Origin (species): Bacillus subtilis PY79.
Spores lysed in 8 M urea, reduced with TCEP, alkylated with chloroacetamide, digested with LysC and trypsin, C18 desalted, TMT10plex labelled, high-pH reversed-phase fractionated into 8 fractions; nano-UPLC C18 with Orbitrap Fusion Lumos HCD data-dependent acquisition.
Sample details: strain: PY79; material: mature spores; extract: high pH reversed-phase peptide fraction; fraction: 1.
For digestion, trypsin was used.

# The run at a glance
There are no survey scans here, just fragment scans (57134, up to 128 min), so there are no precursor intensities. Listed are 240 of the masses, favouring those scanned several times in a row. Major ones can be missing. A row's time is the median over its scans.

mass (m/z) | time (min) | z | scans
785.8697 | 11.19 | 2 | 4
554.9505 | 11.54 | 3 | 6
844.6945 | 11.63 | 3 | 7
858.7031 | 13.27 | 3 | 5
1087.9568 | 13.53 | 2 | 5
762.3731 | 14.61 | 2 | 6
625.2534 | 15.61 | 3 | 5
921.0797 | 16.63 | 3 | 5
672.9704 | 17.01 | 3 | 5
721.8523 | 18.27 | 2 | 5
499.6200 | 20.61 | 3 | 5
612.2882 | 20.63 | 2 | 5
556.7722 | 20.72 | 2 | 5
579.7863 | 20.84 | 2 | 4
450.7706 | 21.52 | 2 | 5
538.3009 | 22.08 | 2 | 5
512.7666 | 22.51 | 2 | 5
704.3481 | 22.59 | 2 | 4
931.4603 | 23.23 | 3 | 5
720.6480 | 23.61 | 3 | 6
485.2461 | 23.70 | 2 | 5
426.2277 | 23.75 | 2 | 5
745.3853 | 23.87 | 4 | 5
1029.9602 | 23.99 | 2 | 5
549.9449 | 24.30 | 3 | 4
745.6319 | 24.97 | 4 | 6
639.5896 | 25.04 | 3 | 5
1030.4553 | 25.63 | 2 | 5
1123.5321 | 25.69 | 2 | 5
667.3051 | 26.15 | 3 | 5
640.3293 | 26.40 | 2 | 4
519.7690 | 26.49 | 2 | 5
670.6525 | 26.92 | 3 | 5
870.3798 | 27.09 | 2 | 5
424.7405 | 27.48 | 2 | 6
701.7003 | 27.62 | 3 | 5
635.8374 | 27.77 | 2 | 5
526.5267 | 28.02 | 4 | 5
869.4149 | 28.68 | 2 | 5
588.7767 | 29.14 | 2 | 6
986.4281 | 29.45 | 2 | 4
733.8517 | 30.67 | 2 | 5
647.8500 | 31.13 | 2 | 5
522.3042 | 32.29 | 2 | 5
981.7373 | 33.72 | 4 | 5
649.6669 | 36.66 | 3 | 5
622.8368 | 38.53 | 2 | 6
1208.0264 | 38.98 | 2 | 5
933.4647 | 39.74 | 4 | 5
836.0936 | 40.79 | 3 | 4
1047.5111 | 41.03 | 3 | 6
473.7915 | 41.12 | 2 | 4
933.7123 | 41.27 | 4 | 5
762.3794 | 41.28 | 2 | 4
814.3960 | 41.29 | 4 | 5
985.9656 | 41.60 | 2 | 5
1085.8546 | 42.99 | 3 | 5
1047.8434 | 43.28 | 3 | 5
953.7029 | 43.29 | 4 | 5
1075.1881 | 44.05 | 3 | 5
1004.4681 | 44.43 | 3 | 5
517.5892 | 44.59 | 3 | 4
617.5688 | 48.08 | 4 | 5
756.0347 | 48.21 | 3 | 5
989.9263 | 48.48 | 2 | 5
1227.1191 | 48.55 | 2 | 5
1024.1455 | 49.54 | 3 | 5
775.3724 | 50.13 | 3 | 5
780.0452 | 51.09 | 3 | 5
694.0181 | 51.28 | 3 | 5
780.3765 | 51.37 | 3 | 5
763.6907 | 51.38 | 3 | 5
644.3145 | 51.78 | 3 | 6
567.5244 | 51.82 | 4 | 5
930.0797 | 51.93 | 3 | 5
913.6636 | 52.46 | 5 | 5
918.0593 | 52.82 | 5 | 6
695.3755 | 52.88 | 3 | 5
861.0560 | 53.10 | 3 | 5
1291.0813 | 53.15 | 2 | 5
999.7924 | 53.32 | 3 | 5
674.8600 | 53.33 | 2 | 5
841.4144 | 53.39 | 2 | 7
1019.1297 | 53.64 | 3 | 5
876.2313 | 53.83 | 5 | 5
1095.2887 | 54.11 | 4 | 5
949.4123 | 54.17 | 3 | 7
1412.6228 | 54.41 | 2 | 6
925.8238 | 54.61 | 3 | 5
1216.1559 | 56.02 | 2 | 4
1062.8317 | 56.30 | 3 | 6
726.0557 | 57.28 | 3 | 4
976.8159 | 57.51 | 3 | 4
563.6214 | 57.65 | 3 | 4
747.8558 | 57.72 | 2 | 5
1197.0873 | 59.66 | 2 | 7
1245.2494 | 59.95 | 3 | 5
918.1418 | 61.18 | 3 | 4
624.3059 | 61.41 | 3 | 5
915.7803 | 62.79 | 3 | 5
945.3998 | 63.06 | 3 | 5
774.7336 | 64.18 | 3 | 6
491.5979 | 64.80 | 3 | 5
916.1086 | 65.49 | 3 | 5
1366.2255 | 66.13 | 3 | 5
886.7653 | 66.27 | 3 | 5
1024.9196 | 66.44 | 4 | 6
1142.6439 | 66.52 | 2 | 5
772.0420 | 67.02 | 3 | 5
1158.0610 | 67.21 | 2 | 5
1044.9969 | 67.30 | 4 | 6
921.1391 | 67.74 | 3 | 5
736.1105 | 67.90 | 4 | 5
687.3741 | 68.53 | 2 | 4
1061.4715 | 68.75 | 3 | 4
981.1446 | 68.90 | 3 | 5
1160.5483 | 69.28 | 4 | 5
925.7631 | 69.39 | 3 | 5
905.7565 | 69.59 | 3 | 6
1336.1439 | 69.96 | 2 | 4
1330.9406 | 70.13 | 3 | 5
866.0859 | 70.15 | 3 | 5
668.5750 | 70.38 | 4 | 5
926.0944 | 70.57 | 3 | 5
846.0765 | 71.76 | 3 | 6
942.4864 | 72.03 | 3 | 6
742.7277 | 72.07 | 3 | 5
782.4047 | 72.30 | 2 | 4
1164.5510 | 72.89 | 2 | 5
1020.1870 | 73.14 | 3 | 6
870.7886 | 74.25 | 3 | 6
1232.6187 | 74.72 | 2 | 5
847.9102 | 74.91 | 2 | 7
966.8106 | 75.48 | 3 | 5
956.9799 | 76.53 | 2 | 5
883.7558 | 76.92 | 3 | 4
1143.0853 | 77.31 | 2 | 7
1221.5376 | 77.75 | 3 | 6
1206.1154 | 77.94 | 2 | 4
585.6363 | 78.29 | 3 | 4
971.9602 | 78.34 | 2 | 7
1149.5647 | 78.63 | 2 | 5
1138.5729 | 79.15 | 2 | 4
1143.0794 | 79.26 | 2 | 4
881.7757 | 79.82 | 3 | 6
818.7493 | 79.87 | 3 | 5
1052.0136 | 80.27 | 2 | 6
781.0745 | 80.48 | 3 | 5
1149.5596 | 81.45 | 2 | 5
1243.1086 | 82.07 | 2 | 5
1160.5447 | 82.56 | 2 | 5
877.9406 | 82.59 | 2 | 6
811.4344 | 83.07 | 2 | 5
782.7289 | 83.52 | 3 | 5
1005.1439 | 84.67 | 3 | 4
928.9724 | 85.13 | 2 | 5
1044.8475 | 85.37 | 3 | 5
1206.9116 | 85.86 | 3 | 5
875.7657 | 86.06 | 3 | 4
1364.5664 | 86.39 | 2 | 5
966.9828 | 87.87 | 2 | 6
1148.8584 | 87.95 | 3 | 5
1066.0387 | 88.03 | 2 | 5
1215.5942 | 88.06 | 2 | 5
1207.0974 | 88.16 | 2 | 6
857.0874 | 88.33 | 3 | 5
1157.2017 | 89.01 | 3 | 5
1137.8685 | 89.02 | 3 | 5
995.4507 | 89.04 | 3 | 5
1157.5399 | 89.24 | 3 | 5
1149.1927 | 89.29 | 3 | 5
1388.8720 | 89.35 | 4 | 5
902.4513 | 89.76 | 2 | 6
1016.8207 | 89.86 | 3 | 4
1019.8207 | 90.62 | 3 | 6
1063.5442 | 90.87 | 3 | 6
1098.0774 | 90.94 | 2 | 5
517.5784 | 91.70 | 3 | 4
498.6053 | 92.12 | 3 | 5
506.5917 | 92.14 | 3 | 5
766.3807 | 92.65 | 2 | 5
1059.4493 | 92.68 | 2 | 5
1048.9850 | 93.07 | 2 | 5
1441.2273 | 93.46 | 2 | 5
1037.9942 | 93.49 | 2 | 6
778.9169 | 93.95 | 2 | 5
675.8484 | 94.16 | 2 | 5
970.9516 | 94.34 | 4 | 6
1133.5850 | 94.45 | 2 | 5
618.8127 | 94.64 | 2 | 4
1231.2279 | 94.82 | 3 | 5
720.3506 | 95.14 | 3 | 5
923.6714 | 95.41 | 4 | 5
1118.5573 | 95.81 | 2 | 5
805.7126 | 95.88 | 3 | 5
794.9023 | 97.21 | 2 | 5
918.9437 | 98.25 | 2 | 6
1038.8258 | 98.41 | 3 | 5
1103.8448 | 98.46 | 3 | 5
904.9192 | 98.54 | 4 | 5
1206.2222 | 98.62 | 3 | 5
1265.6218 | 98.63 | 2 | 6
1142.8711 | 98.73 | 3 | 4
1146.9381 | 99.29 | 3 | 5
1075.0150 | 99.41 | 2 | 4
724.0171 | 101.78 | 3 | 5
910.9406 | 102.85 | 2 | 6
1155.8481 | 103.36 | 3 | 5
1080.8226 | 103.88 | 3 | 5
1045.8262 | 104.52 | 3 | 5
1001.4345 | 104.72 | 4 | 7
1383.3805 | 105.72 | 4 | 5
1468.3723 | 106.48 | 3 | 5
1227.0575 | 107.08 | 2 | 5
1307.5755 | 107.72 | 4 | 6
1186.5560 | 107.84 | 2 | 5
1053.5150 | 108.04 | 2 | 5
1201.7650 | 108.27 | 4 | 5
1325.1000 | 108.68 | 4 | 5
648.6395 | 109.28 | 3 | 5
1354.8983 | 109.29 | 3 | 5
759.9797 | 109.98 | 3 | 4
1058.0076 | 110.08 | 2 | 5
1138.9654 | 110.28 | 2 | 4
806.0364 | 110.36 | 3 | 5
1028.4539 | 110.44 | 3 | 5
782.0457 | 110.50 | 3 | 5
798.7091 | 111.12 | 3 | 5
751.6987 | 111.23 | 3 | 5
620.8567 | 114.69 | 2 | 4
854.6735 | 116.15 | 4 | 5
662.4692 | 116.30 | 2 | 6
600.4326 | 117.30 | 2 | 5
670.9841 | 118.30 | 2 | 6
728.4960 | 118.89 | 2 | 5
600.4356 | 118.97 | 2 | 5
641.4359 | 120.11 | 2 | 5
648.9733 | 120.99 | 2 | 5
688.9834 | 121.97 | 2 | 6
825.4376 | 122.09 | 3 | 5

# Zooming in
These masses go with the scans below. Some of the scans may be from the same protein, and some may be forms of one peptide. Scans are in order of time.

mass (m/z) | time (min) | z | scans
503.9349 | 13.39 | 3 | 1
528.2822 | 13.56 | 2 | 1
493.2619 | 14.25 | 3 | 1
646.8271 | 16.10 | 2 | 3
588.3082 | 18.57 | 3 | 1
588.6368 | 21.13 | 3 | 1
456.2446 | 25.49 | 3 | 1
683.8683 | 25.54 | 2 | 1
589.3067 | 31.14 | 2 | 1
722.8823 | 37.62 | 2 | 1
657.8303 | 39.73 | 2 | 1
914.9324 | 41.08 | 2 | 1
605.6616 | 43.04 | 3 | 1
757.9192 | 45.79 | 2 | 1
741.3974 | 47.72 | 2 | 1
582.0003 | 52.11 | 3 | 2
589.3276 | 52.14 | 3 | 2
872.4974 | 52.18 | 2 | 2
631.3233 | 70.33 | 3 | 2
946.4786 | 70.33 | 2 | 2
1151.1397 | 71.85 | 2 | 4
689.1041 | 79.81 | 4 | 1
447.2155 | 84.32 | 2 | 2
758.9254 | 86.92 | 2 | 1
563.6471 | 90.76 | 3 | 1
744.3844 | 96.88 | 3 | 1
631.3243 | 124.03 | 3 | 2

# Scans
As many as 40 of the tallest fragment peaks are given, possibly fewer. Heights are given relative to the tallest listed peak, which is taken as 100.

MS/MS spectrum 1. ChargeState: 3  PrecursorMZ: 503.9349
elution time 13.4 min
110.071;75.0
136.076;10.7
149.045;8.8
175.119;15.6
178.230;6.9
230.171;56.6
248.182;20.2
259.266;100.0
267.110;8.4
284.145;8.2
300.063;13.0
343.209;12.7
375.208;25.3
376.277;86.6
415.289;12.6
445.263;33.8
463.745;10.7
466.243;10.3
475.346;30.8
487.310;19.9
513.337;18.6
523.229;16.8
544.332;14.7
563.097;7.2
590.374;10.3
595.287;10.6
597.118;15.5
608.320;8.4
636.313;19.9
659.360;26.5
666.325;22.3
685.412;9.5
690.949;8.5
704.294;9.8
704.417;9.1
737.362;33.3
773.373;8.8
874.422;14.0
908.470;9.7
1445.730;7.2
Proposed peptide: K[TMT6plex]GEDM[Oxidation]NDVK[TMT6plex]
How sure: strong, 95%
Source protein: D-alanyl-D-alanine carboxypeptidase DacF (dacF, P38422)
Fragment ions: cleaved tag (230.171) | y1 (376.277) | b2 (415.289) | y2 (475.346) | b3 (544.332) | y3 (590.374) | b4 (659.360) | y4 (704.417)

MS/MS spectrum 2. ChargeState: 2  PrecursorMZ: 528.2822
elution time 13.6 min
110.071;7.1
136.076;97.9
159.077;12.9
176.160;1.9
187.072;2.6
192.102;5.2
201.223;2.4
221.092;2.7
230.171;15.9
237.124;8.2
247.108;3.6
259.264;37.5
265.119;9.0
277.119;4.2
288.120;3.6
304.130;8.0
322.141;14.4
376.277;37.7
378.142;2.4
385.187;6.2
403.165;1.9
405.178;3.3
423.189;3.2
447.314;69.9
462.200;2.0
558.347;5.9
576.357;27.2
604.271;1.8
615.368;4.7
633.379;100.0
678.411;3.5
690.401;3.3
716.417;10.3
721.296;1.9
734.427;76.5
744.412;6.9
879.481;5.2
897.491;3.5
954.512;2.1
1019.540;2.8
Proposed peptide: TGYTGEAK[TMT6plex]
How sure: very strong, 99%
Source protein: D-alanyl-D-alanine carboxypeptidase DacF (dacF, P38422)
Fragment ions: immonium Y (136.076) | b2 (159.077) | internal-GE (187.072) | internal-GY (221.092) | cleaved tag (230.171) | internal-YT-CO (237.124) | internal-YT-H2O (247.108) | internal-YT (265.119) | internal-TGE (288.120) | b3-H2O (304.130) | b3 (322.141) | y1 (376.277) | b4-H2O (405.178) | b4 (423.189) | y2 (447.314) | b5-H2O (462.200) | y3-H2O (558.347) | y3 (576.357) | y4-H2O (615.368) | y4 (633.379) | y5-H2O (716.417) | y5 (734.427) | y6-H2O (879.481) | y6 (897.491) | y7 (954.512)

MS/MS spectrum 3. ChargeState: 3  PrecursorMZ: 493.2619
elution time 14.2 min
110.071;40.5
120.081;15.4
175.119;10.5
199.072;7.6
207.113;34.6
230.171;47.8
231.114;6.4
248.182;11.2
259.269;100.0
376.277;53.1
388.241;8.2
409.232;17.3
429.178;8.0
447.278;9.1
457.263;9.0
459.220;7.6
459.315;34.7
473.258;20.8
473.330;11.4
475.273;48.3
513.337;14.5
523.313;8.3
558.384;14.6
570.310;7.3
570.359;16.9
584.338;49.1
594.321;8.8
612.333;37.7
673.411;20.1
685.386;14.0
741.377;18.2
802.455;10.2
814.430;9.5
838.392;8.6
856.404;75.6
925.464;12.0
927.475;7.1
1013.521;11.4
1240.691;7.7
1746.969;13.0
Proposed peptide: [TMT6plex]-GTSHEDVM[Oxidation]K[TMT6plex]
How sure: very strong, 99%
Source protein: Probable oligo-1,6-glucosidase 3 (yugT, O05242)
Fragment ions: immonium H (110.071) | cleaved tag (230.171) | y1 (376.277) | b2 (388.241) | a3 (447.278) | b3-H2O (457.263) | y2-CH4SO (459.315) | b3 (475.273) | y2 (523.313) | y3-CH4SO (558.384) | a4 (584.338) | b4-H2O (594.321) | b4 (612.333) | y4-CH4SO (673.411) | b5 (741.377) | y5-CH4SO (802.455) | b6-H2O (838.392) | b6 (856.404)

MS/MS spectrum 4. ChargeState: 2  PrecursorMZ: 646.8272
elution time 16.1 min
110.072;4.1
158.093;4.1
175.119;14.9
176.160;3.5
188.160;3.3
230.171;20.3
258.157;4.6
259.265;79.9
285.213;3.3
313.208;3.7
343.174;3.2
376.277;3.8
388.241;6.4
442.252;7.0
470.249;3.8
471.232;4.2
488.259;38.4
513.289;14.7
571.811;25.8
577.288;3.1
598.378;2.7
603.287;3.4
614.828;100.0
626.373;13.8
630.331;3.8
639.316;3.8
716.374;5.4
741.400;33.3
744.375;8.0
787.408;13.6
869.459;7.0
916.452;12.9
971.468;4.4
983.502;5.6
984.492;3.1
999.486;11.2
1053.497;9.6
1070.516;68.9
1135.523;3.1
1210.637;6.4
Proposed peptide: [TMT6plex]-M[Oxidation]EAIDQNAR
How sure: very strong, 99%
Source protein: Cystathionine gamma-lyase (mccB, O05394)
Fragment ions: y1-NH3 (158.093) | y1 (175.119) | cleaved tag (230.171) | y3-NH3 (343.174) | b2-CH4SO (442.252) | y4-H2O (470.249) | y4-NH3 (471.232) | y4 (488.259) | b3-CH4SO (513.289) | b3 (577.288) | y5 (603.287) | parent-CH4SO 2+ (614.828) | b4-CH4SO (626.373) | y6 (716.374) | b5-CH4SO (741.400) | y7 (787.408) | b6-CH4SO (869.459) | y8 (916.452) | b7-CH4SO (983.502)

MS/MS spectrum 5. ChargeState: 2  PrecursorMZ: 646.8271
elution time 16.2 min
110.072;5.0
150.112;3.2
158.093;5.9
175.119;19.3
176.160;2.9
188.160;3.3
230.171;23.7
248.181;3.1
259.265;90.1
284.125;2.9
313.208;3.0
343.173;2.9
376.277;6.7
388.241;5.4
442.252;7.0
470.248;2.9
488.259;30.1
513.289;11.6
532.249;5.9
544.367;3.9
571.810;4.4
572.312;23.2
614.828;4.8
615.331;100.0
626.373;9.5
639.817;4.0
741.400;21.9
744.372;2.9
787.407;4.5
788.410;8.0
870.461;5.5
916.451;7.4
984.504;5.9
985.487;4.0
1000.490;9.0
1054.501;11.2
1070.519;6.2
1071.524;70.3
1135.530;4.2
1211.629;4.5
Same precursor as scan 4 and at about the same time. Recurring here: scan 4's y1, y4, y7 and y8.
Proposed peptide: [TMT6plex]-M[Oxidation]EAIDQNAR
How sure: strong, 90%
Source protein: Cystathionine gamma-lyase (mccB, O05394)
Fragment ions: y1-NH3 (158.093) | y1 (175.119) | cleaved tag (230.171) | y3-NH3 (343.173) | b2-CH4SO (442.252) | y4-H2O (470.248) | y4 (488.259) | b3-CH4SO (513.289) | parent-CH4SO 2+ (614.828) | b4-CH4SO (626.373) | b5-CH4SO (741.400) | y7 (787.407) | y8 (916.451)

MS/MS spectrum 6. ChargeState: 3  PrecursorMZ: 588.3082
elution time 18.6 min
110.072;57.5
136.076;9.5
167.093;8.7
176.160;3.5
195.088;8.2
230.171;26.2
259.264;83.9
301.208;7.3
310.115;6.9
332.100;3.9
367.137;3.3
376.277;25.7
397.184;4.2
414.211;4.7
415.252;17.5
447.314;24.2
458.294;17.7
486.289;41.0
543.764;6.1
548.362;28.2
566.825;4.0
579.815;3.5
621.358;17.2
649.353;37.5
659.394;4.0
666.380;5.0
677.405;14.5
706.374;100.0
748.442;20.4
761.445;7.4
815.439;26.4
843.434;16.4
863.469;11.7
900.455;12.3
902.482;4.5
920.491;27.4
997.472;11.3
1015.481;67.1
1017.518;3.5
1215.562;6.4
Proposed peptide: [TMT6plex]-ANAYGHGDAETAK[TMT6plex]
How sure: very strong, 99%
Source protein: Alanine racemase 1 (alr1, P10725)
Fragment ions: immonium H (110.072) | immonium Y (136.076) | internal-GH-CO (167.093) | internal-GH (195.088) | cleaved tag (230.171) | b1 (301.208) | internal-HGD (310.115) | internal-GHGD (367.137) | y1 (376.277) | b2 (415.252) | y2 (447.314) | a3 (458.294) | b3 (486.289) | b9 2+ (543.764) | y3 (548.362) | a4 (621.358) | b4 (649.353) | y4-H2O (659.394) | y4 (677.405) | b5 (706.374) | y5 (748.442) | a6 (815.439) | b6 (843.434) | y6 (863.469) | b7 (900.455) | y7-H2O (902.482) | y7 (920.491) | b8-H2O (997.472) | b8 (1015.481) | b10 (1215.562)

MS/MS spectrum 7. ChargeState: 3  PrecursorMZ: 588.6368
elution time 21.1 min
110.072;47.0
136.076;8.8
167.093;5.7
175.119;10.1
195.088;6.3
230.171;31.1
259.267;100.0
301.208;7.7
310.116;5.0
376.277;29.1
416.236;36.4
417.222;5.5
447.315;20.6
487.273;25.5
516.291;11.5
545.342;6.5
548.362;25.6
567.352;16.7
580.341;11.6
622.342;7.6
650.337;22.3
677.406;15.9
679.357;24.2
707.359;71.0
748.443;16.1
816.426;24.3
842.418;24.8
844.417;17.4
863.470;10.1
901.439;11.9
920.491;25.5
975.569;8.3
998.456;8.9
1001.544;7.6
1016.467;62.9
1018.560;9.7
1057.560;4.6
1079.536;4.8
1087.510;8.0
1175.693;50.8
Against scan 6, this peptide measures about 0.99 Da heavier. Shared peaks include that scan's b1, y1, y2, y3, y4, y5, y6 and y7. Moved by the same mass: scan 6's b2 to 416.236, b3 to 487.273, b4 to 650.337, b5 to 707.359, b6 to 844.417.
Proposed peptide: [TMT6plex]-AN[Deamidated]AYGHGDAETAK[TMT6plex]
How sure: very strong, 99%
Source protein: Alanine racemase 1 (alr1, P10725)
Fragment ions: immonium H (110.072) | immonium Y (136.076) | internal-GH-CO (167.093) | internal-GH (195.088) | cleaved tag (230.171) | b1 (301.208) | internal-HGD (310.116) | y1 (376.277) | b2 (416.236) | y2 (447.315) | b3 (487.273) | y3 (548.362) | a4 (622.342) | b4 (650.337) | y4 (677.406) | b5 (707.359) | y5 (748.443) | a6 (816.426) | b6 (844.417) | y6 (863.470) | b7 (901.439) | y7 (920.491) | b8-H2O (998.456) | b8 (1016.467) | y8 (1057.560) | b9 (1087.510)

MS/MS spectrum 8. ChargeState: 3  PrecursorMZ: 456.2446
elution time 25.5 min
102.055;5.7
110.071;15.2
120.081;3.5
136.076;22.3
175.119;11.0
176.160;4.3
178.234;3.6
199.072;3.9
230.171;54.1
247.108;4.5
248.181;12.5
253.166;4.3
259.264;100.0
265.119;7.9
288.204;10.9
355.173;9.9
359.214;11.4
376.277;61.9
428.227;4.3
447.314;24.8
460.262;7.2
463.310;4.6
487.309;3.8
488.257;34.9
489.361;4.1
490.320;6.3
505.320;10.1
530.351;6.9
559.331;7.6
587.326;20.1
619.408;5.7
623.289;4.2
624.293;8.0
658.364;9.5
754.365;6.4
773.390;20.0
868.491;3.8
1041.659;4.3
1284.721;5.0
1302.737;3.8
Proposed peptide: [TMT6plex]-EEVADM[Oxidation]AK[TMT6plex]
How sure: strong, 90%
Source protein: Hydroxyethylthiazole kinase (thiM, P39593)
Fragment ions: immonium E (102.055) | cleaved tag (230.171) | b1 (359.214) | y1 (376.277) | y2 (447.314) | a2 (460.262) | b2 (488.257) | y3-CH4SO (530.351) | a3 (559.331) | b3 (587.326) | b4 (658.364) | b5 (773.390)

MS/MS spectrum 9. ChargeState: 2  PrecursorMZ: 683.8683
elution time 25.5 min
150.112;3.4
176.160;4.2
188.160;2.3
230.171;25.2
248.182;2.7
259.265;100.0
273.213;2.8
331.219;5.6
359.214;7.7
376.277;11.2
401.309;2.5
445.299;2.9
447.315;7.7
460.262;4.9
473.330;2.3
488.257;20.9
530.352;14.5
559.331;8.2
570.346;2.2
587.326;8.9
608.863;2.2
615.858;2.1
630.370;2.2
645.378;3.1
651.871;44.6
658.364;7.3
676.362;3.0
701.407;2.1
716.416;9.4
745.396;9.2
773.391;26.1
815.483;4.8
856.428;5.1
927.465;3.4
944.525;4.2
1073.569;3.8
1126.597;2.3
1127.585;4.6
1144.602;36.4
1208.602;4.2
Same neutral mass as scan 8, in a different charge state and at about the same time. The peaks in common include scan 8's b1, b2, b3, b4, b5, y1 and y2.
Proposed peptide: [TMT6plex]-EEVADM[Oxidation]AK[TMT6plex]
How sure: very strong, 99%
Source protein: Hydroxyethylthiazole kinase (thiM, P39593)
Fragment ions: cleaved tag (230.171) | a1 (331.219) | b1 (359.214) | y1 (376.277) | y2 (447.315) | a2 (460.262) | b2 (488.257) | y3-CH4SO (530.352) | a3 (559.331) | b3 (587.326) | a4 (630.370) | y4-CH4SO (645.378) | parent-CH4SO 2+ (651.871) | b4 (658.364) | y5-CH4SO (716.416) | a5 (745.396) | b5 (773.391) | y6-CH4SO (815.483) | b6-CH4SO (856.428) | b7-CH4SO (927.465) | y7-CH4SO (944.525)

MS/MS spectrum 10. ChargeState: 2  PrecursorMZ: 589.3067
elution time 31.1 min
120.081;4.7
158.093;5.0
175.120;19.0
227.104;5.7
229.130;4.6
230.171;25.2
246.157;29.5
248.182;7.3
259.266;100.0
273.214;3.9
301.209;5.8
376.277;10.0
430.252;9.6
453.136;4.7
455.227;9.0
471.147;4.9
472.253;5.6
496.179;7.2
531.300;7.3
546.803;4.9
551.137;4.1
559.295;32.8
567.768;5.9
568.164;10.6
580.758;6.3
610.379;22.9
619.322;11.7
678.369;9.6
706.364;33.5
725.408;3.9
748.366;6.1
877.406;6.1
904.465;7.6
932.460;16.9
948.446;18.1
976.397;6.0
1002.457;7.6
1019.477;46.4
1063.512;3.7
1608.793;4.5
Proposed peptide: [TMT6plex]-AEEFPEAR
How sure: very strong, 99%
Source protein: Probable chaperone CsaA (csaA, P37584)
Fragment ions: immonium F (120.081) | y1-NH3 (158.093) | y1 (175.120) | y2-NH3 (229.130) | cleaved tag (230.171) | y2 (246.157) | a1 (273.214) | b1 (301.209) | b2 (430.252) | y4-NH3 (455.227) | y4 (472.253) | a3 (531.300) | b3 (559.295) | y5 (619.322) | a4 (678.369) | b4 (706.364) | y6 (748.366) | y7 (877.406) | a6 (904.465) | b6 (932.460)

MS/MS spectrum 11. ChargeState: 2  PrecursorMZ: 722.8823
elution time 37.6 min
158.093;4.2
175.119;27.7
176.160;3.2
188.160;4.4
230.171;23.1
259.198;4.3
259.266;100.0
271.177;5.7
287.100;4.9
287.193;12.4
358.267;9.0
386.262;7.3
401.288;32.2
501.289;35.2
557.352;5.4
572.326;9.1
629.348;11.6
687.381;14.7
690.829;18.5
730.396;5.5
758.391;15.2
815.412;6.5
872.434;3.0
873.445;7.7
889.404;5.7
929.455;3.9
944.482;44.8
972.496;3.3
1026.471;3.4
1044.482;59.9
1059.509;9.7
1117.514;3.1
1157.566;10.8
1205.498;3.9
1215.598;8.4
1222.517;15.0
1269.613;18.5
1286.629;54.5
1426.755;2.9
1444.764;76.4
Proposed peptide: [TMT6plex]-GVDAGEGGGDIIR
How sure: very strong, 99%
Source protein: Hydroxyethylthiazole kinase (thiM, P39593)
Fragment ions: y1-NH3 (158.093) | y1 (175.119) | cleaved tag (230.171) | a1 (259.198) | y2-NH3 (271.177) | internal-GGGD (287.100) | b1 (287.193) | a2 (358.267) | b2 (386.262) | y3 (401.288) | b3 (501.289) | b4 (572.326) | b5 (629.348) | y7 (687.381) | a6 (730.396) | b6 (758.391) | b7 (815.412) | b8 (872.434) | y9 (873.445) | b9 (929.455) | y10 (944.482) | b10-H2O (1026.471) | b10 (1044.482) | y11 (1059.509) | b11 (1157.566) | parent (1444.764)

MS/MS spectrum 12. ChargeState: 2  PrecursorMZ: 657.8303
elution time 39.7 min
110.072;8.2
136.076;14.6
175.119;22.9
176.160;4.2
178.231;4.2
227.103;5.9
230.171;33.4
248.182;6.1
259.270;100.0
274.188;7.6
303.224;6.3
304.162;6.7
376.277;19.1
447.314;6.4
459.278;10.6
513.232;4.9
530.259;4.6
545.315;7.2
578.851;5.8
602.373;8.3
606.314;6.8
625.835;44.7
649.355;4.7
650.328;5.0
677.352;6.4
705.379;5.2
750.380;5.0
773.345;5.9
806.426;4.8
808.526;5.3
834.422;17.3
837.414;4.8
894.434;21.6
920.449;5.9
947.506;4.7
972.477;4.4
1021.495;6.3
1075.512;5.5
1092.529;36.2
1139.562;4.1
Proposed peptide: [TMT6plex]-TM[Oxidation]SFGELER
How sure: strong, 90%
Source protein: Catabolic NAD-specific glutamate dehydrogenase RocG (rocG, P39633)
Fragment ions: y1 (175.119) | cleaved tag (230.171) | a1 (303.224) | y2 (304.162) | parent-CH4SO 2+ (625.835) | b5-CH4SO (705.379) | y6 (750.380) | b6-CH4SO (834.422) | y7 (837.414) | y8-CH4SO (920.449) | b7-CH4SO (947.506)

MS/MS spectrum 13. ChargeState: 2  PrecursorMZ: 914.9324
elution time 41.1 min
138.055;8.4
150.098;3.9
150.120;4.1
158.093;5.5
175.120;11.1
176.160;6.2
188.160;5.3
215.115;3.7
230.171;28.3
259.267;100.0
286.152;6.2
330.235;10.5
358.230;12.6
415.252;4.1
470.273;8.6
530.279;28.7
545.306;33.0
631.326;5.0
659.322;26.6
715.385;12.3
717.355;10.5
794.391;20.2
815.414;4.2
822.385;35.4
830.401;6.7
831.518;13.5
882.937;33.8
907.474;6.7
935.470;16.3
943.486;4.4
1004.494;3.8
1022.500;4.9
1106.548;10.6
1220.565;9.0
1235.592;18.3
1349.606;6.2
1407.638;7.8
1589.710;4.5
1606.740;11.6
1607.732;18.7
Proposed peptide: [TMT6plex]-QGDEYISM[Oxidation]DEIAGR
How sure: very strong, 99%
Source protein: Alanine racemase 1 (alr1, P10725)
Fragment ions: y1-NH3 (158.093) | y1 (175.120) | y2-NH3 (215.115) | cleaved tag (230.171) | y3-NH3 (286.152) | a1 (330.235) | b1 (358.230) | b2 (415.252) | b3 (530.279) | y5 (545.306) | a4 (631.326) | b4 (659.322) | a5 (794.391) | b5 (822.385) | y8-CH4SO (830.401) | parent-CH4SO 2+ (882.937) | a6 (907.474) | b6 (935.470) | y9-CH4SO (943.486) | b7-H2O (1004.494) | b7 (1022.500) | y10-CH4SO (1106.548) | b9-CH4SO (1220.565) | y11-CH4SO (1235.592) | b10-CH4SO (1349.606) | y13-CH4SO (1407.638)

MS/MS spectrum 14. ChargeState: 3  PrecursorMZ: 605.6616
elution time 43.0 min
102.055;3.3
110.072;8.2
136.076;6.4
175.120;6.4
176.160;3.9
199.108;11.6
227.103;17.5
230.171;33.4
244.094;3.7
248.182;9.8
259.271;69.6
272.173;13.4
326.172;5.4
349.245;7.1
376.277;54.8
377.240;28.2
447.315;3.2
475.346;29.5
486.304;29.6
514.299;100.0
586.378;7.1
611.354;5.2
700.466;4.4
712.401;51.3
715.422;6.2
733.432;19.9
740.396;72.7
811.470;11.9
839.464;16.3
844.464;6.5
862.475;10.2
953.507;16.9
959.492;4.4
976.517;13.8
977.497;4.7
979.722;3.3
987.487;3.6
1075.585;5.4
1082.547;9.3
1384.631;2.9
Proposed peptide: [TMT6plex]-FHPEVNEEEVK[TMT6plex]
How sure: very strong, 99%
Source protein: Catabolic NAD-specific glutamate dehydrogenase RocG (rocG, P39633)
Fragment ions: immonium E (102.055) | immonium H (110.072) | internal-PE-CO (199.108) | internal-PE (227.103) | cleaved tag (230.171) | internal-NE (244.094) | internal-PEV (326.172) | a1 (349.245) | y1 (376.277) | b1 (377.240) | y2 (475.346) | a2 (486.304) | b2 (514.299) | y3-H2O (586.378) | b3 (611.354) | a4 (712.401) | y4-H2O (715.422) | y4 (733.432) | b4 (740.396) | a5 (811.470) | b5 (839.464) | y5-H2O (844.464) | y5 (862.475) | b6 (953.507) | y6-NH3 (959.492) | y6 (976.517) | y7 (1075.585) | b7 (1082.547)

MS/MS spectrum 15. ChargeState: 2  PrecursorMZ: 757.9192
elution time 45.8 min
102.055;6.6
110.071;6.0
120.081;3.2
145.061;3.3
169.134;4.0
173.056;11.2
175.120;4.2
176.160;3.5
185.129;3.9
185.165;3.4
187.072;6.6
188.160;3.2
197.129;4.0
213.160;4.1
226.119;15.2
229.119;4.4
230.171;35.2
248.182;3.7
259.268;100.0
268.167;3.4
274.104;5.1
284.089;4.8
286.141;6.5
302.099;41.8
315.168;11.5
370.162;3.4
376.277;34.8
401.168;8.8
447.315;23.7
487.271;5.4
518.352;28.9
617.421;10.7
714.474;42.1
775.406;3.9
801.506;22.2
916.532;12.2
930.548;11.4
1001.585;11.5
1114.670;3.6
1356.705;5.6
Proposed peptide: DGEVLAESPVAAK[TMT6plex]
How sure: very strong, 99%
Source protein: D-alanyl-D-alanine carboxypeptidase DacF (dacF, P38422)
Fragment ions: immonium E (102.055) | a2 (145.061) | internal-PV-CO (169.134) | b2 (173.056) | internal-LA (185.129) | internal-VL-CO (185.165) | internal-GE (187.072) | internal-PV (197.129) | internal-VL (213.160) | internal-EV (229.119) | cleaved tag (230.171) | internal-PVA (268.167) | a3 (274.104) | b3-H2O (284.089) | internal-GEV (286.141) | b3 (302.099) | y1 (376.277) | b4 (401.168) | y2 (447.315) | y3 (518.352) | y4 (617.421) | y5 (714.474) | y6 (801.506) | y7 (930.548) | y8 (1001.585) | y9 (1114.670)

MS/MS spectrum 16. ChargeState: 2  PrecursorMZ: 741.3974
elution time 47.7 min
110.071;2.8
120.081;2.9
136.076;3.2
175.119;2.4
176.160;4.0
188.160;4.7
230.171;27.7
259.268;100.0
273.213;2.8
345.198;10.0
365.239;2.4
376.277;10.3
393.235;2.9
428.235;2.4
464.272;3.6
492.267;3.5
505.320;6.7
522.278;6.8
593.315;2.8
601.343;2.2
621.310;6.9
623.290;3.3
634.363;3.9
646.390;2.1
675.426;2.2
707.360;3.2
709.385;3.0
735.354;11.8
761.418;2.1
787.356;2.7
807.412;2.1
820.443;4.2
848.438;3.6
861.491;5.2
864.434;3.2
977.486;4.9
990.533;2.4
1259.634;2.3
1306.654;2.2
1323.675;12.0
Proposed peptide: [TMT6plex]-DFENIEEK[TMT6plex]
How sure: very strong, 99%
Source protein: Sigma-w pathway protein YsdB (ysdB, P94520)
Fragment ions: immonium F (120.081) | cleaved tag (230.171) | b1 (345.198) | y1 (376.277) | a2 (464.272) | b2 (492.267) | y2 (505.320) | a3 (593.315) | b3 (621.310) | y3 (634.363) | a4 (707.360) | b4 (735.354) | a5 (820.443) | b5 (848.438) | y5 (861.491) | b6 (977.486) | y6 (990.533)

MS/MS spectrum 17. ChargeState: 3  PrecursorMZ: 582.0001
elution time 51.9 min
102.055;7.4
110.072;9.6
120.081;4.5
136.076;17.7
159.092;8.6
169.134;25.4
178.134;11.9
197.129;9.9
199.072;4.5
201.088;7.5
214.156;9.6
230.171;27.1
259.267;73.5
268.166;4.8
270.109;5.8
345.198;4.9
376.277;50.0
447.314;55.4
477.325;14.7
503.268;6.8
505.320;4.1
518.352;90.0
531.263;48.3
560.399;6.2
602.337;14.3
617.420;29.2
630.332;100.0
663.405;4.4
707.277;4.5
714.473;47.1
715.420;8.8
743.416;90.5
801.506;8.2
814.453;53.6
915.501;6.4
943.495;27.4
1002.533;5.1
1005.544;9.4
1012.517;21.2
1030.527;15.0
Compared with scan 15, the neutral mass is about 229.15 Da heavier. Recurring here: scan 15's y1, y2, y3, y4, y5 and y6. Moved by the same mass: that scan's b3 to 531.263, b4 to 630.332.
Proposed peptide: [TMT6plex]-DGEVLAESPVAAK[TMT6plex]
How sure: very strong, 99%
Source protein: D-alanyl-D-alanine carboxypeptidase DacF (dacF, P38422)
Fragment ions: immonium E (102.055) | internal-PV-CO (169.134) | internal-PV (197.129) | internal-AE (201.088) | cleaved tag (230.171) | internal-PVA (268.166) | b1 (345.198) | y1 (376.277) | y2 (447.314) | a3 (503.268) | y3 (518.352) | b3 (531.263) | a4 (602.337) | y4 (617.420) | b4 (630.332) | y5 (714.473) | a5 (715.420) | b5 (743.416) | y6 (801.506) | b6 (814.453) | a7 (915.501) | b7 (943.495) | a8 (1002.533) | b8-H2O (1012.517) | b8 (1030.527)

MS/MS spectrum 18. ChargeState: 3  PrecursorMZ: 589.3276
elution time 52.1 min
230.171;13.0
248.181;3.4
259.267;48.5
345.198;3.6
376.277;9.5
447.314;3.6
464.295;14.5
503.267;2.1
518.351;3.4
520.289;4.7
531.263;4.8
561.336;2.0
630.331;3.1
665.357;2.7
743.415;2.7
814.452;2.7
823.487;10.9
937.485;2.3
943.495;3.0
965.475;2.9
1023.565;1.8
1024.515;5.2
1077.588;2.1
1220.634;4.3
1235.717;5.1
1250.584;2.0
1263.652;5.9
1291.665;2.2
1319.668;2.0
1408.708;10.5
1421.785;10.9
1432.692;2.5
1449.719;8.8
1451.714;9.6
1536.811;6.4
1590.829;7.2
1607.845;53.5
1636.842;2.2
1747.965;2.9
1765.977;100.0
Proposed peptide: [TMT6plex]-DGEVLAESPVAAK[TMT6plex], carrying a sodium ion in place of a proton (+21.982 Da) at an undetermined site
How sure: weak, 40%
Source protein: D-alanyl-D-alanine carboxypeptidase DacF (dacF, P38422), if the peptide is right
Fragment ions: cleaved tag (230.171) | b1 (345.198) | y1 (376.277) | y2 (447.314) | a3 (503.267) | y3 (518.351) | b3 (531.263) | b4 (630.331) | b5 (743.415) | b6 (814.452) | a7 (937.485) | b7 (965.475) | y8 (1023.565) | y10 (1235.717) | b11 (1319.668) | y12 (1421.785) | parent (1765.977)

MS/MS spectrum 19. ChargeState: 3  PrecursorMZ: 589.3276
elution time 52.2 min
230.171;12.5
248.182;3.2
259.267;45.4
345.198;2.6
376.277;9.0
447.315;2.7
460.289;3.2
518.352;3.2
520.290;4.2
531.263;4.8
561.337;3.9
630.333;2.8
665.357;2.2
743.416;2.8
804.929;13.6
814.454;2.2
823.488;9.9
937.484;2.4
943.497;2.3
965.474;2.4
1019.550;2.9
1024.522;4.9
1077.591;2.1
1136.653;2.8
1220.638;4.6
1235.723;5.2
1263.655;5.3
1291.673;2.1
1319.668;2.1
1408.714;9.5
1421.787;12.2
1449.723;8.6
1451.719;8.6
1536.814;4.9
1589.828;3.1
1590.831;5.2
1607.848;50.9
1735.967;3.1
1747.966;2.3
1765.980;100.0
Proposed peptide: [TMT6plex]-DGEVLAESPVAAK[TMT6plex], carrying a sodium ion in place of a proton (+21.982 Da) at an undetermined site
How sure: weak, 40%
Source protein: D-alanyl-D-alanine carboxypeptidase DacF (dacF, P38422), if the peptide is right
Fragment ions: cleaved tag (230.171) | b1 (345.198) | y1 (376.277) | y2 (447.315) | y3 (518.352) | b3 (531.263) | b4 (630.333) | b5 (743.416) | b6 (814.454) | a7 (937.484) | b7 (965.474) | y9 (1136.653) | y10 (1235.723) | a11 (1291.673) | b11 (1319.668) | y12 (1421.787) | parent (1765.980)

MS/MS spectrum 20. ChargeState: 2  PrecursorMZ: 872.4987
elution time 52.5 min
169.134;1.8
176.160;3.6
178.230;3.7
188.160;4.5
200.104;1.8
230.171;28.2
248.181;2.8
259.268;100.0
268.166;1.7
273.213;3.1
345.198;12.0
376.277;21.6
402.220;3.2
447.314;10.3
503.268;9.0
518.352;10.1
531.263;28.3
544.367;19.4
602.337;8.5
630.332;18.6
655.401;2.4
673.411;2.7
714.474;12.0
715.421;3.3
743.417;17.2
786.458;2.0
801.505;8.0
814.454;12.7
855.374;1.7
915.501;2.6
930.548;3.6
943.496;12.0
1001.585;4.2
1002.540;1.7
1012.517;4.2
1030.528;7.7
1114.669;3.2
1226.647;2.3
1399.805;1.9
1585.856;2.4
Same neutral mass as scan 17, in a different charge state. The peaks in common include scan 17's b6, b7, b8, y1, y2, y3, y5 and y6.
Proposed peptide: [TMT6plex]-DGEVLAESPVAAK[TMT6plex]
How sure: very strong, 99%
Source protein: D-alanyl-D-alanine carboxypeptidase DacF (dacF, P38422)
Fragment ions: cleaved tag (230.171) | internal-PVA (268.166) | b1 (345.198) | y1 (376.277) | b2 (402.220) | y2 (447.314) | a3 (503.268) | y3 (518.352) | b3 (531.263) | a4 (602.337) | b4 (630.332) | y5 (714.474) | a5 (715.421) | b5 (743.417) | a6 (786.458) | y6 (801.505) | b6 (814.454) | a7 (915.501) | y7 (930.548) | b7 (943.496) | y8 (1001.585) | a8 (1002.540) | b8-H2O (1012.517) | b8 (1030.528) | y9 (1114.669) | b10 (1226.647) | y12 (1399.805)

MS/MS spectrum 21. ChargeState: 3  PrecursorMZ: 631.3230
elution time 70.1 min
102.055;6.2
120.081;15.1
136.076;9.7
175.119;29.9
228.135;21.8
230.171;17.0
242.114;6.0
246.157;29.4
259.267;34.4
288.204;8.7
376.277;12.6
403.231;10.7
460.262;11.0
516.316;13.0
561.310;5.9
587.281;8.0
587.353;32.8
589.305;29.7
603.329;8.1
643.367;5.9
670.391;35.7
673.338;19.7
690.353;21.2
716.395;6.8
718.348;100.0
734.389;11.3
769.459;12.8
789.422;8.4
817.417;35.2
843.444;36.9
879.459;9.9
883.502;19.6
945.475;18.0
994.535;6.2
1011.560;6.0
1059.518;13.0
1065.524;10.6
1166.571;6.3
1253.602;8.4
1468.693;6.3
Proposed peptide: [TMT6plex]-TEEEVQNVM[Oxidation]AILDR
How sure: very strong, 99%
Source protein: Alanine racemase 1 (alr1, P10725)
Fragment ions: immonium E (102.055) | y1 (175.119) | internal-VQ (228.135) | cleaved tag (230.171) | y3 (403.231) | b2 (460.262) | y4 (516.316) | a3 (561.310) | y5 (587.353) | b3 (589.305) | y6-CH4SO (670.391) | a4 (690.353) | b4 (718.348) | y6 (734.389) | y7-CH4SO (769.459) | a5 (789.422) | b5 (817.417) | y8-CH4SO (883.502) | b6 (945.475) | y9-CH4SO (1011.560) | b7 (1059.518)

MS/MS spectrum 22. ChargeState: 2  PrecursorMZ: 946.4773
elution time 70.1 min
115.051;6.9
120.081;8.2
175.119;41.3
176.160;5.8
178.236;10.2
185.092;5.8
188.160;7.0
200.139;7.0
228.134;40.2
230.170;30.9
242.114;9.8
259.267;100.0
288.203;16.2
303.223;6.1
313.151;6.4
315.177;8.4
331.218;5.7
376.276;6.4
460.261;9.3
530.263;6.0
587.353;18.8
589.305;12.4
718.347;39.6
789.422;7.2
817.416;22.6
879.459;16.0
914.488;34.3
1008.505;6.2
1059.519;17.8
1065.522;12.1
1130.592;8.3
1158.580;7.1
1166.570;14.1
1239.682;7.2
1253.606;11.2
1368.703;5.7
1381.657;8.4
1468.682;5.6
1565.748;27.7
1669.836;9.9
Same neutral mass as scan 21, at another charge and at about the same time. Recurring here: scan 21's b2, b3, b4, b5, b7, y1 and y5.
Proposed peptide: [TMT6plex]-TEEEVQNVM[Oxidation]AILDR
How sure: strong, 90%
Source protein: Alanine racemase 1 (alr1, P10725)
Fragment ions: y1 (175.119) | cleaved tag (230.170) | a1 (303.223) | b1 (331.218) | b2 (460.261) | y5 (587.353) | b3 (589.305) | b4 (718.347) | a5 (789.422) | b5 (817.416) | parent-CH4SO 2+ (914.488) | b7 (1059.519) | a8 (1130.592) | b8 (1158.580)

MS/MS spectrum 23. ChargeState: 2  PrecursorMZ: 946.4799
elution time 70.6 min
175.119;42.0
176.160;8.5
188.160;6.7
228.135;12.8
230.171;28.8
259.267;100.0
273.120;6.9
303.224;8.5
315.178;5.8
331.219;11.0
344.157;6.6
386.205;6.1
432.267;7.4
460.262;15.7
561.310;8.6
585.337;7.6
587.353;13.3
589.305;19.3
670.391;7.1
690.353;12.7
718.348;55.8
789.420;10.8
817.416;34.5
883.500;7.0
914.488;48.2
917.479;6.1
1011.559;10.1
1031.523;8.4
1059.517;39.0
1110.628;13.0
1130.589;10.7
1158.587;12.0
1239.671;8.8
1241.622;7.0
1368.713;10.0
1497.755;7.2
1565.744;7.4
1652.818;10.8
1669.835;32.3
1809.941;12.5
Same neutral mass as scan 21, in a different charge state. Recurring here: scan 21's b2, b3, b4, b5, b7, y1 and y5.
Proposed peptide: [TMT6plex]-TEEEVQNVM[Oxidation]AILDR
How sure: very strong, 99%
Source protein: Alanine racemase 1 (alr1, P10725)
Fragment ions: y1 (175.119) | internal-VQ (228.135) | cleaved tag (230.171) | y2-NH3 (273.120) | a1 (303.224) | b1 (331.219) | y3-NH3 (386.205) | a2 (432.267) | b2 (460.262) | a3 (561.310) | y5 (587.353) | b3 (589.305) | y6-CH4SO (670.391) | a4 (690.353) | b4 (718.348) | a5 (789.420) | b5 (817.416) | y8-CH4SO (883.500) | parent-CH4SO 2+ (914.488) | y9-CH4SO (1011.559) | a7 (1031.523) | b7 (1059.517) | y10-CH4SO (1110.628) | a8 (1130.589) | b8 (1158.587) | y11-CH4SO (1239.671) | b9-CH4SO (1241.622) | y12-CH4SO (1368.713) | y13-CH4SO (1497.755)

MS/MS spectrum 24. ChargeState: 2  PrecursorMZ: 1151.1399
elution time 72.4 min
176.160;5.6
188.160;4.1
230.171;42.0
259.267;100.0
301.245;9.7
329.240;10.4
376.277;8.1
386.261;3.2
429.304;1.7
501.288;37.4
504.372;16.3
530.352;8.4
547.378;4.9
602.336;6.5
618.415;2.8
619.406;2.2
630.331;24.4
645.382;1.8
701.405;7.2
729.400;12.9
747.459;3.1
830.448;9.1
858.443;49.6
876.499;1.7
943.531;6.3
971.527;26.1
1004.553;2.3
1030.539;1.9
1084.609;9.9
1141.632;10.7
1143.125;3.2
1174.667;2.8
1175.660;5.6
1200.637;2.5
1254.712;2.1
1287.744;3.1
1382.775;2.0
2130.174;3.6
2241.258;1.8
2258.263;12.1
Proposed peptide: no peptide assigned

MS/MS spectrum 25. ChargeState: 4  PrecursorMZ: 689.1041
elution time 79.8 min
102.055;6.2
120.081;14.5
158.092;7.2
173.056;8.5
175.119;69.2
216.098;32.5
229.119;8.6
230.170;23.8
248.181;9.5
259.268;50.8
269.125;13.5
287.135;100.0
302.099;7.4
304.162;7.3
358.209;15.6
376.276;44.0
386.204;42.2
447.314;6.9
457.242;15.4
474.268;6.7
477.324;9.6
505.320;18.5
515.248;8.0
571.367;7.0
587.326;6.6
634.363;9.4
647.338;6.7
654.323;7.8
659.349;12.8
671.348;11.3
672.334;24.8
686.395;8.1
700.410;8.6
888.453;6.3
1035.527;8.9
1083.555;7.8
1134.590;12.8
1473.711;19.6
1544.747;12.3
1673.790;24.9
Proposed peptide: [TMT6plex]-EIETADFVHSDAEIVSFEEK[TMT6plex]
How sure: strong, 90%
Source protein: Uncharacterized glycosyltransferase YwdF (ywdF, P39614)
Fragment ions: immonium E (102.055) | immonium F (120.081) | cleaved tag (230.170) | y1 (376.276) | y2 (505.320) | y3 (634.363) | b6 (888.453) | b7 (1035.527) | b8 (1134.590) | b11 (1473.711) | b12 (1544.747) | b13 (1673.790)

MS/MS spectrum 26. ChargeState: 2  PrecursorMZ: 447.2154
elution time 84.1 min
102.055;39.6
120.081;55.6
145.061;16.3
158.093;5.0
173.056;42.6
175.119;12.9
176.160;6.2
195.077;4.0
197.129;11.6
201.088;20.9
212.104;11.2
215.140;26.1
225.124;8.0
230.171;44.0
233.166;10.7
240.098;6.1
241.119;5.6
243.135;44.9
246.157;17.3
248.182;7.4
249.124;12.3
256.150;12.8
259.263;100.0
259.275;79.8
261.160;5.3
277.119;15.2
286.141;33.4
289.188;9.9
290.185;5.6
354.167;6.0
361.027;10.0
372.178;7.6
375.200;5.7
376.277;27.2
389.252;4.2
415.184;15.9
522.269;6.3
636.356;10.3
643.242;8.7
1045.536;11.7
Proposed peptide: no peptide assigned

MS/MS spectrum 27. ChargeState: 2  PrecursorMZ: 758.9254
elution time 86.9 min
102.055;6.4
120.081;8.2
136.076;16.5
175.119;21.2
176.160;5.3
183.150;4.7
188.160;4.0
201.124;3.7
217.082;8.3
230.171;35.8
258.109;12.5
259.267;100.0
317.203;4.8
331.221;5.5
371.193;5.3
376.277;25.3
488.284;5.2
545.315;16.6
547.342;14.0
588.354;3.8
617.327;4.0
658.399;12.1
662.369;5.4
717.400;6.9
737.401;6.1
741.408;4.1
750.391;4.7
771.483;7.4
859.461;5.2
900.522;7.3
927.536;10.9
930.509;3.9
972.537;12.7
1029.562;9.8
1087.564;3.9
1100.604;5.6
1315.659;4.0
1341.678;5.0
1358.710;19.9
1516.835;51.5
Proposed peptide: [TMT6plex]-SLDLLEEAIER
How sure: very strong, 99%
Source protein: Aspartate aminotransferase (aspB, P53001)
Fragment ions: immonium E (102.055) | y1 (175.119) | cleaved tag (230.171) | b1 (317.203) | y4 (488.284) | b3 (545.315) | y5 (617.327) | b4 (658.399) | b5 (771.483) | y7 (859.461) | b6 (900.522) | y8 (972.537) | b7 (1029.562) | y9 (1087.564) | b8 (1100.604)

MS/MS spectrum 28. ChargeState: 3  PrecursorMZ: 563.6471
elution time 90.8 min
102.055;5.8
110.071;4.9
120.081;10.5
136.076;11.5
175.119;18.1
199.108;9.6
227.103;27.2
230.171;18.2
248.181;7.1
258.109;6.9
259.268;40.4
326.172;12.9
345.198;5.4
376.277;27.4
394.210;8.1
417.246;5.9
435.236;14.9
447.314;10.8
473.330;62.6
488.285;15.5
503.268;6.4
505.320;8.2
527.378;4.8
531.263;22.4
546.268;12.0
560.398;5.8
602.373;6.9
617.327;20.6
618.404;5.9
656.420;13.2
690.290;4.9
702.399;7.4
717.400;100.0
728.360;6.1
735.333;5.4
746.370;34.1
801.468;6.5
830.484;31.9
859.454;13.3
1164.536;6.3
Relative to scan 27, this peptide measures about 172.08 Da heavier. The peaks in common include that scan's y1, y4, y5 and y7. Moved by the same mass: scan 27's b3 to 717.400 (b5 here), b4 to 830.484 (b6 here).
Proposed peptide: [TMT6plex]-ATSLDLLEEAIER
How sure: very strong, 99%
Source protein: Aspartate aminotransferase (aspB, P53001)
Fragment ions: immonium E (102.055) | y1 (175.119) | cleaved tag (230.171) | y3 (417.246) | y4 (488.285) | b4 (602.373) | y5 (617.327) | b5 (717.400) | y6-H2O (728.360) | y6 (746.370) | b6 (830.484) | y7 (859.454)

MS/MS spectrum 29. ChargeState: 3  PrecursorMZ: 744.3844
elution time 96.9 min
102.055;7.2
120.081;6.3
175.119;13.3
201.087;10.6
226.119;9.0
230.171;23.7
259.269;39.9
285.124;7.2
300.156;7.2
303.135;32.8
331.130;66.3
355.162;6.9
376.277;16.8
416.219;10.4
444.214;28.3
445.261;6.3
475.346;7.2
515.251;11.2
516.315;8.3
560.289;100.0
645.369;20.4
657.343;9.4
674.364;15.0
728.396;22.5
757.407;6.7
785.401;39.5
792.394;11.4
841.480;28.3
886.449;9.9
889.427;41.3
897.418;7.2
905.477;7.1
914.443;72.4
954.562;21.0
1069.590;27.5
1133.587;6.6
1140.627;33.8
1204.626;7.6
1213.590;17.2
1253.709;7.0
Proposed peptide: [TMT6plex]-TNDPQEIADLLM[Oxidation]EEVIR
How sure: very strong, 99%
Source protein: Stage II sporulation protein E (spoIIE, P37475)
Fragment ions: immonium E (102.055) | y1 (175.119) | cleaved tag (230.171) | internal-IAD (300.156) | internal-PQE (355.162) | b2 (445.261) | y4 (516.315) | b3 (560.289) | b4 (657.343) | y6-CH4SO (728.396) | a5 (757.407) | b5 (785.401) | y6 (792.394) | y7-CH4SO (841.480) | a6 (886.449) | b6-NH3 (897.418) | y7 (905.477) | b6 (914.443) | y8-CH4SO (954.562) | y9-CH4SO (1069.590) | y9 (1133.587) | y10-CH4SO (1140.627) | y10 (1204.626) | b9 (1213.590) | y11-CH4SO (1253.709)

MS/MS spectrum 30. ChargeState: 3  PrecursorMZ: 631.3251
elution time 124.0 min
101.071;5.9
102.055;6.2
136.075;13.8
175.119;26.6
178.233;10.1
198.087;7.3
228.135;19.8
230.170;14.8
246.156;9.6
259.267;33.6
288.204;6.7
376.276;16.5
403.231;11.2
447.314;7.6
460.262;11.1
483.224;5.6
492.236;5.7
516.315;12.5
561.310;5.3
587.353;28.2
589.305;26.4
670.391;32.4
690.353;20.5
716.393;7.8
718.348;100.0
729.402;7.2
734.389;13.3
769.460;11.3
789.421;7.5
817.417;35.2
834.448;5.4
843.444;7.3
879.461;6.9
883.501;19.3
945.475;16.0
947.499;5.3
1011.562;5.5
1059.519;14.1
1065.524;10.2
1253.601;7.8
Same precursor as scan 21, but 54 min later. Shared peaks include that scan's b5, b6, b7, y1, y3, y4, y5 and y6.
Proposed peptide: [TMT6plex]-TEEEVQNVM[Oxidation]AILDR
How sure: very strong, 99%
Source protein: Alanine racemase 1 (alr1, P10725)
Fragment ions: immonium Q (101.071) | immonium E (102.055) | y1 (175.119) | internal-VQ (228.135) | cleaved tag (230.170) | y3 (403.231) | b2 (460.262) | y4 (516.315) | a3 (561.310) | y5 (587.353) | b3 (589.305) | y6-CH4SO (670.391) | a4 (690.353) | b4 (718.348) | y6 (734.389) | y7-CH4SO (769.460) | a5 (789.421) | b5 (817.417) | y8-CH4SO (883.501) | b6 (945.475) | y8 (947.499) | y9-CH4SO (1011.562) | b7 (1059.519)

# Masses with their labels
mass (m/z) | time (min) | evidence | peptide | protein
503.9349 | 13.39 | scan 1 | K[TMT6plex]GEDM[Oxidation]NDVK[TMT6plex] | dacF
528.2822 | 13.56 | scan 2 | TGYTGEAK[TMT6plex] | dacF
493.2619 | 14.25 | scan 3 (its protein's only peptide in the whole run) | [TMT6plex]-GTSHEDVM[Oxidation]K[TMT6plex] | yugT (rests on one peptide)
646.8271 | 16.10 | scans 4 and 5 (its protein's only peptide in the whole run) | [TMT6plex]-M[Oxidation]EAIDQNAR | mccB (rests on one peptide)
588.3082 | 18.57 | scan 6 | [TMT6plex]-ANAYGHGDAETAK[TMT6plex] | alr1
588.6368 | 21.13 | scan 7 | [TMT6plex]-AN[Deamidated]AYGHGDAETAK[TMT6plex] | alr1
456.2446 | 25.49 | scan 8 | [TMT6plex]-EEVADM[Oxidation]AK[TMT6plex] | thiM
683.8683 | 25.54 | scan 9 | [TMT6plex]-EEVADM[Oxidation]AK[TMT6plex] | thiM
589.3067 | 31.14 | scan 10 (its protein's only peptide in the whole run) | [TMT6plex]-AEEFPEAR | csaA (rests on one peptide)
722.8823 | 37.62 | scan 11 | [TMT6plex]-GVDAGEGGGDIIR | thiM
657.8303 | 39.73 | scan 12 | [TMT6plex]-TM[Oxidation]SFGELER | rocG
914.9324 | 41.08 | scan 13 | [TMT6plex]-QGDEYISM[Oxidation]DEIAGR | alr1
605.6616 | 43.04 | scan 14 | [TMT6plex]-FHPEVNEEEVK[TMT6plex] | rocG
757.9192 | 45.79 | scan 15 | DGEVLAESPVAAK[TMT6plex] | dacF
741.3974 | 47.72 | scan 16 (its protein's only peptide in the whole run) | [TMT6plex]-DFENIEEK[TMT6plex] | ysdB (rests on one peptide)
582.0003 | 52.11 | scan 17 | [TMT6plex]-DGEVLAESPVAAK[TMT6plex] | dacF
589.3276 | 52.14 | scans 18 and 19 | [TMT6plex]-DGEVLAESPVAAK[TMT6plex] + a sodium ion in place of a proton (+21.982 Da) (site open) (only a guess) | dacF, if the peptide is right
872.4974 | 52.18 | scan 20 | [TMT6plex]-DGEVLAESPVAAK[TMT6plex] | dacF
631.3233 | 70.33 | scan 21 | [TMT6plex]-TEEEVQNVM[Oxidation]AILDR | alr1
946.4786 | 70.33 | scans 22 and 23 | [TMT6plex]-TEEEVQNVM[Oxidation]AILDR | alr1
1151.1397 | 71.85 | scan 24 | unassigned | -
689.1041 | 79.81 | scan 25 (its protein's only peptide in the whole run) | [TMT6plex]-EIETADFVHSDAEIVSFEEK[TMT6plex] | ywdF (rests on one peptide)
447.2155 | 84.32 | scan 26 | unassigned | -
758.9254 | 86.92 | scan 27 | [TMT6plex]-SLDLLEEAIER | aspB
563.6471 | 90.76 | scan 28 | [TMT6plex]-ATSLDLLEEAIER | aspB
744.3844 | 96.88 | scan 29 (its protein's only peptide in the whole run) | [TMT6plex]-TNDPQEIADLLM[Oxidation]EEVIR | spoIIE (rests on one peptide)
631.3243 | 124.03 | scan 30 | [TMT6plex]-TEEEVQNVM[Oxidation]AILDR | alr1

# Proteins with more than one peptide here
- Scans 1, 2, 15, 17 and 20: 3 peptides of D-alanyl-D-alanine carboxypeptidase DacF (dacF, P38422). These scans cover residues 231-238, 319-327 and 354-366 of its 389 residues. Scans 18 and 19 may belong here too.
- Scans 6, 7, 13, 21, 22, 23 and 30: 3 peptides of Alanine racemase 1 (alr1, P10725). These scans cover residues 42-54, 142-155 and 336-349 of its 389 residues.
- Scans 8, 9 and 11: 2 peptides of Hydroxyethylthiazole kinase (thiM, P39593). These scans cover residues 50-57 and 140-152 of its 272 residues.
- Scans 12 and 14: 2 peptides of Catabolic NAD-specific glutamate dehydrogenase RocG (rocG, P39633). These scans cover residues 85-95 and 125-133 of its 424 residues.
- Scans 27 and 28: 2 peptides of Aspartate aminotransferase (aspB, P53001). These scans cover residues 372-384 of its 393 residues.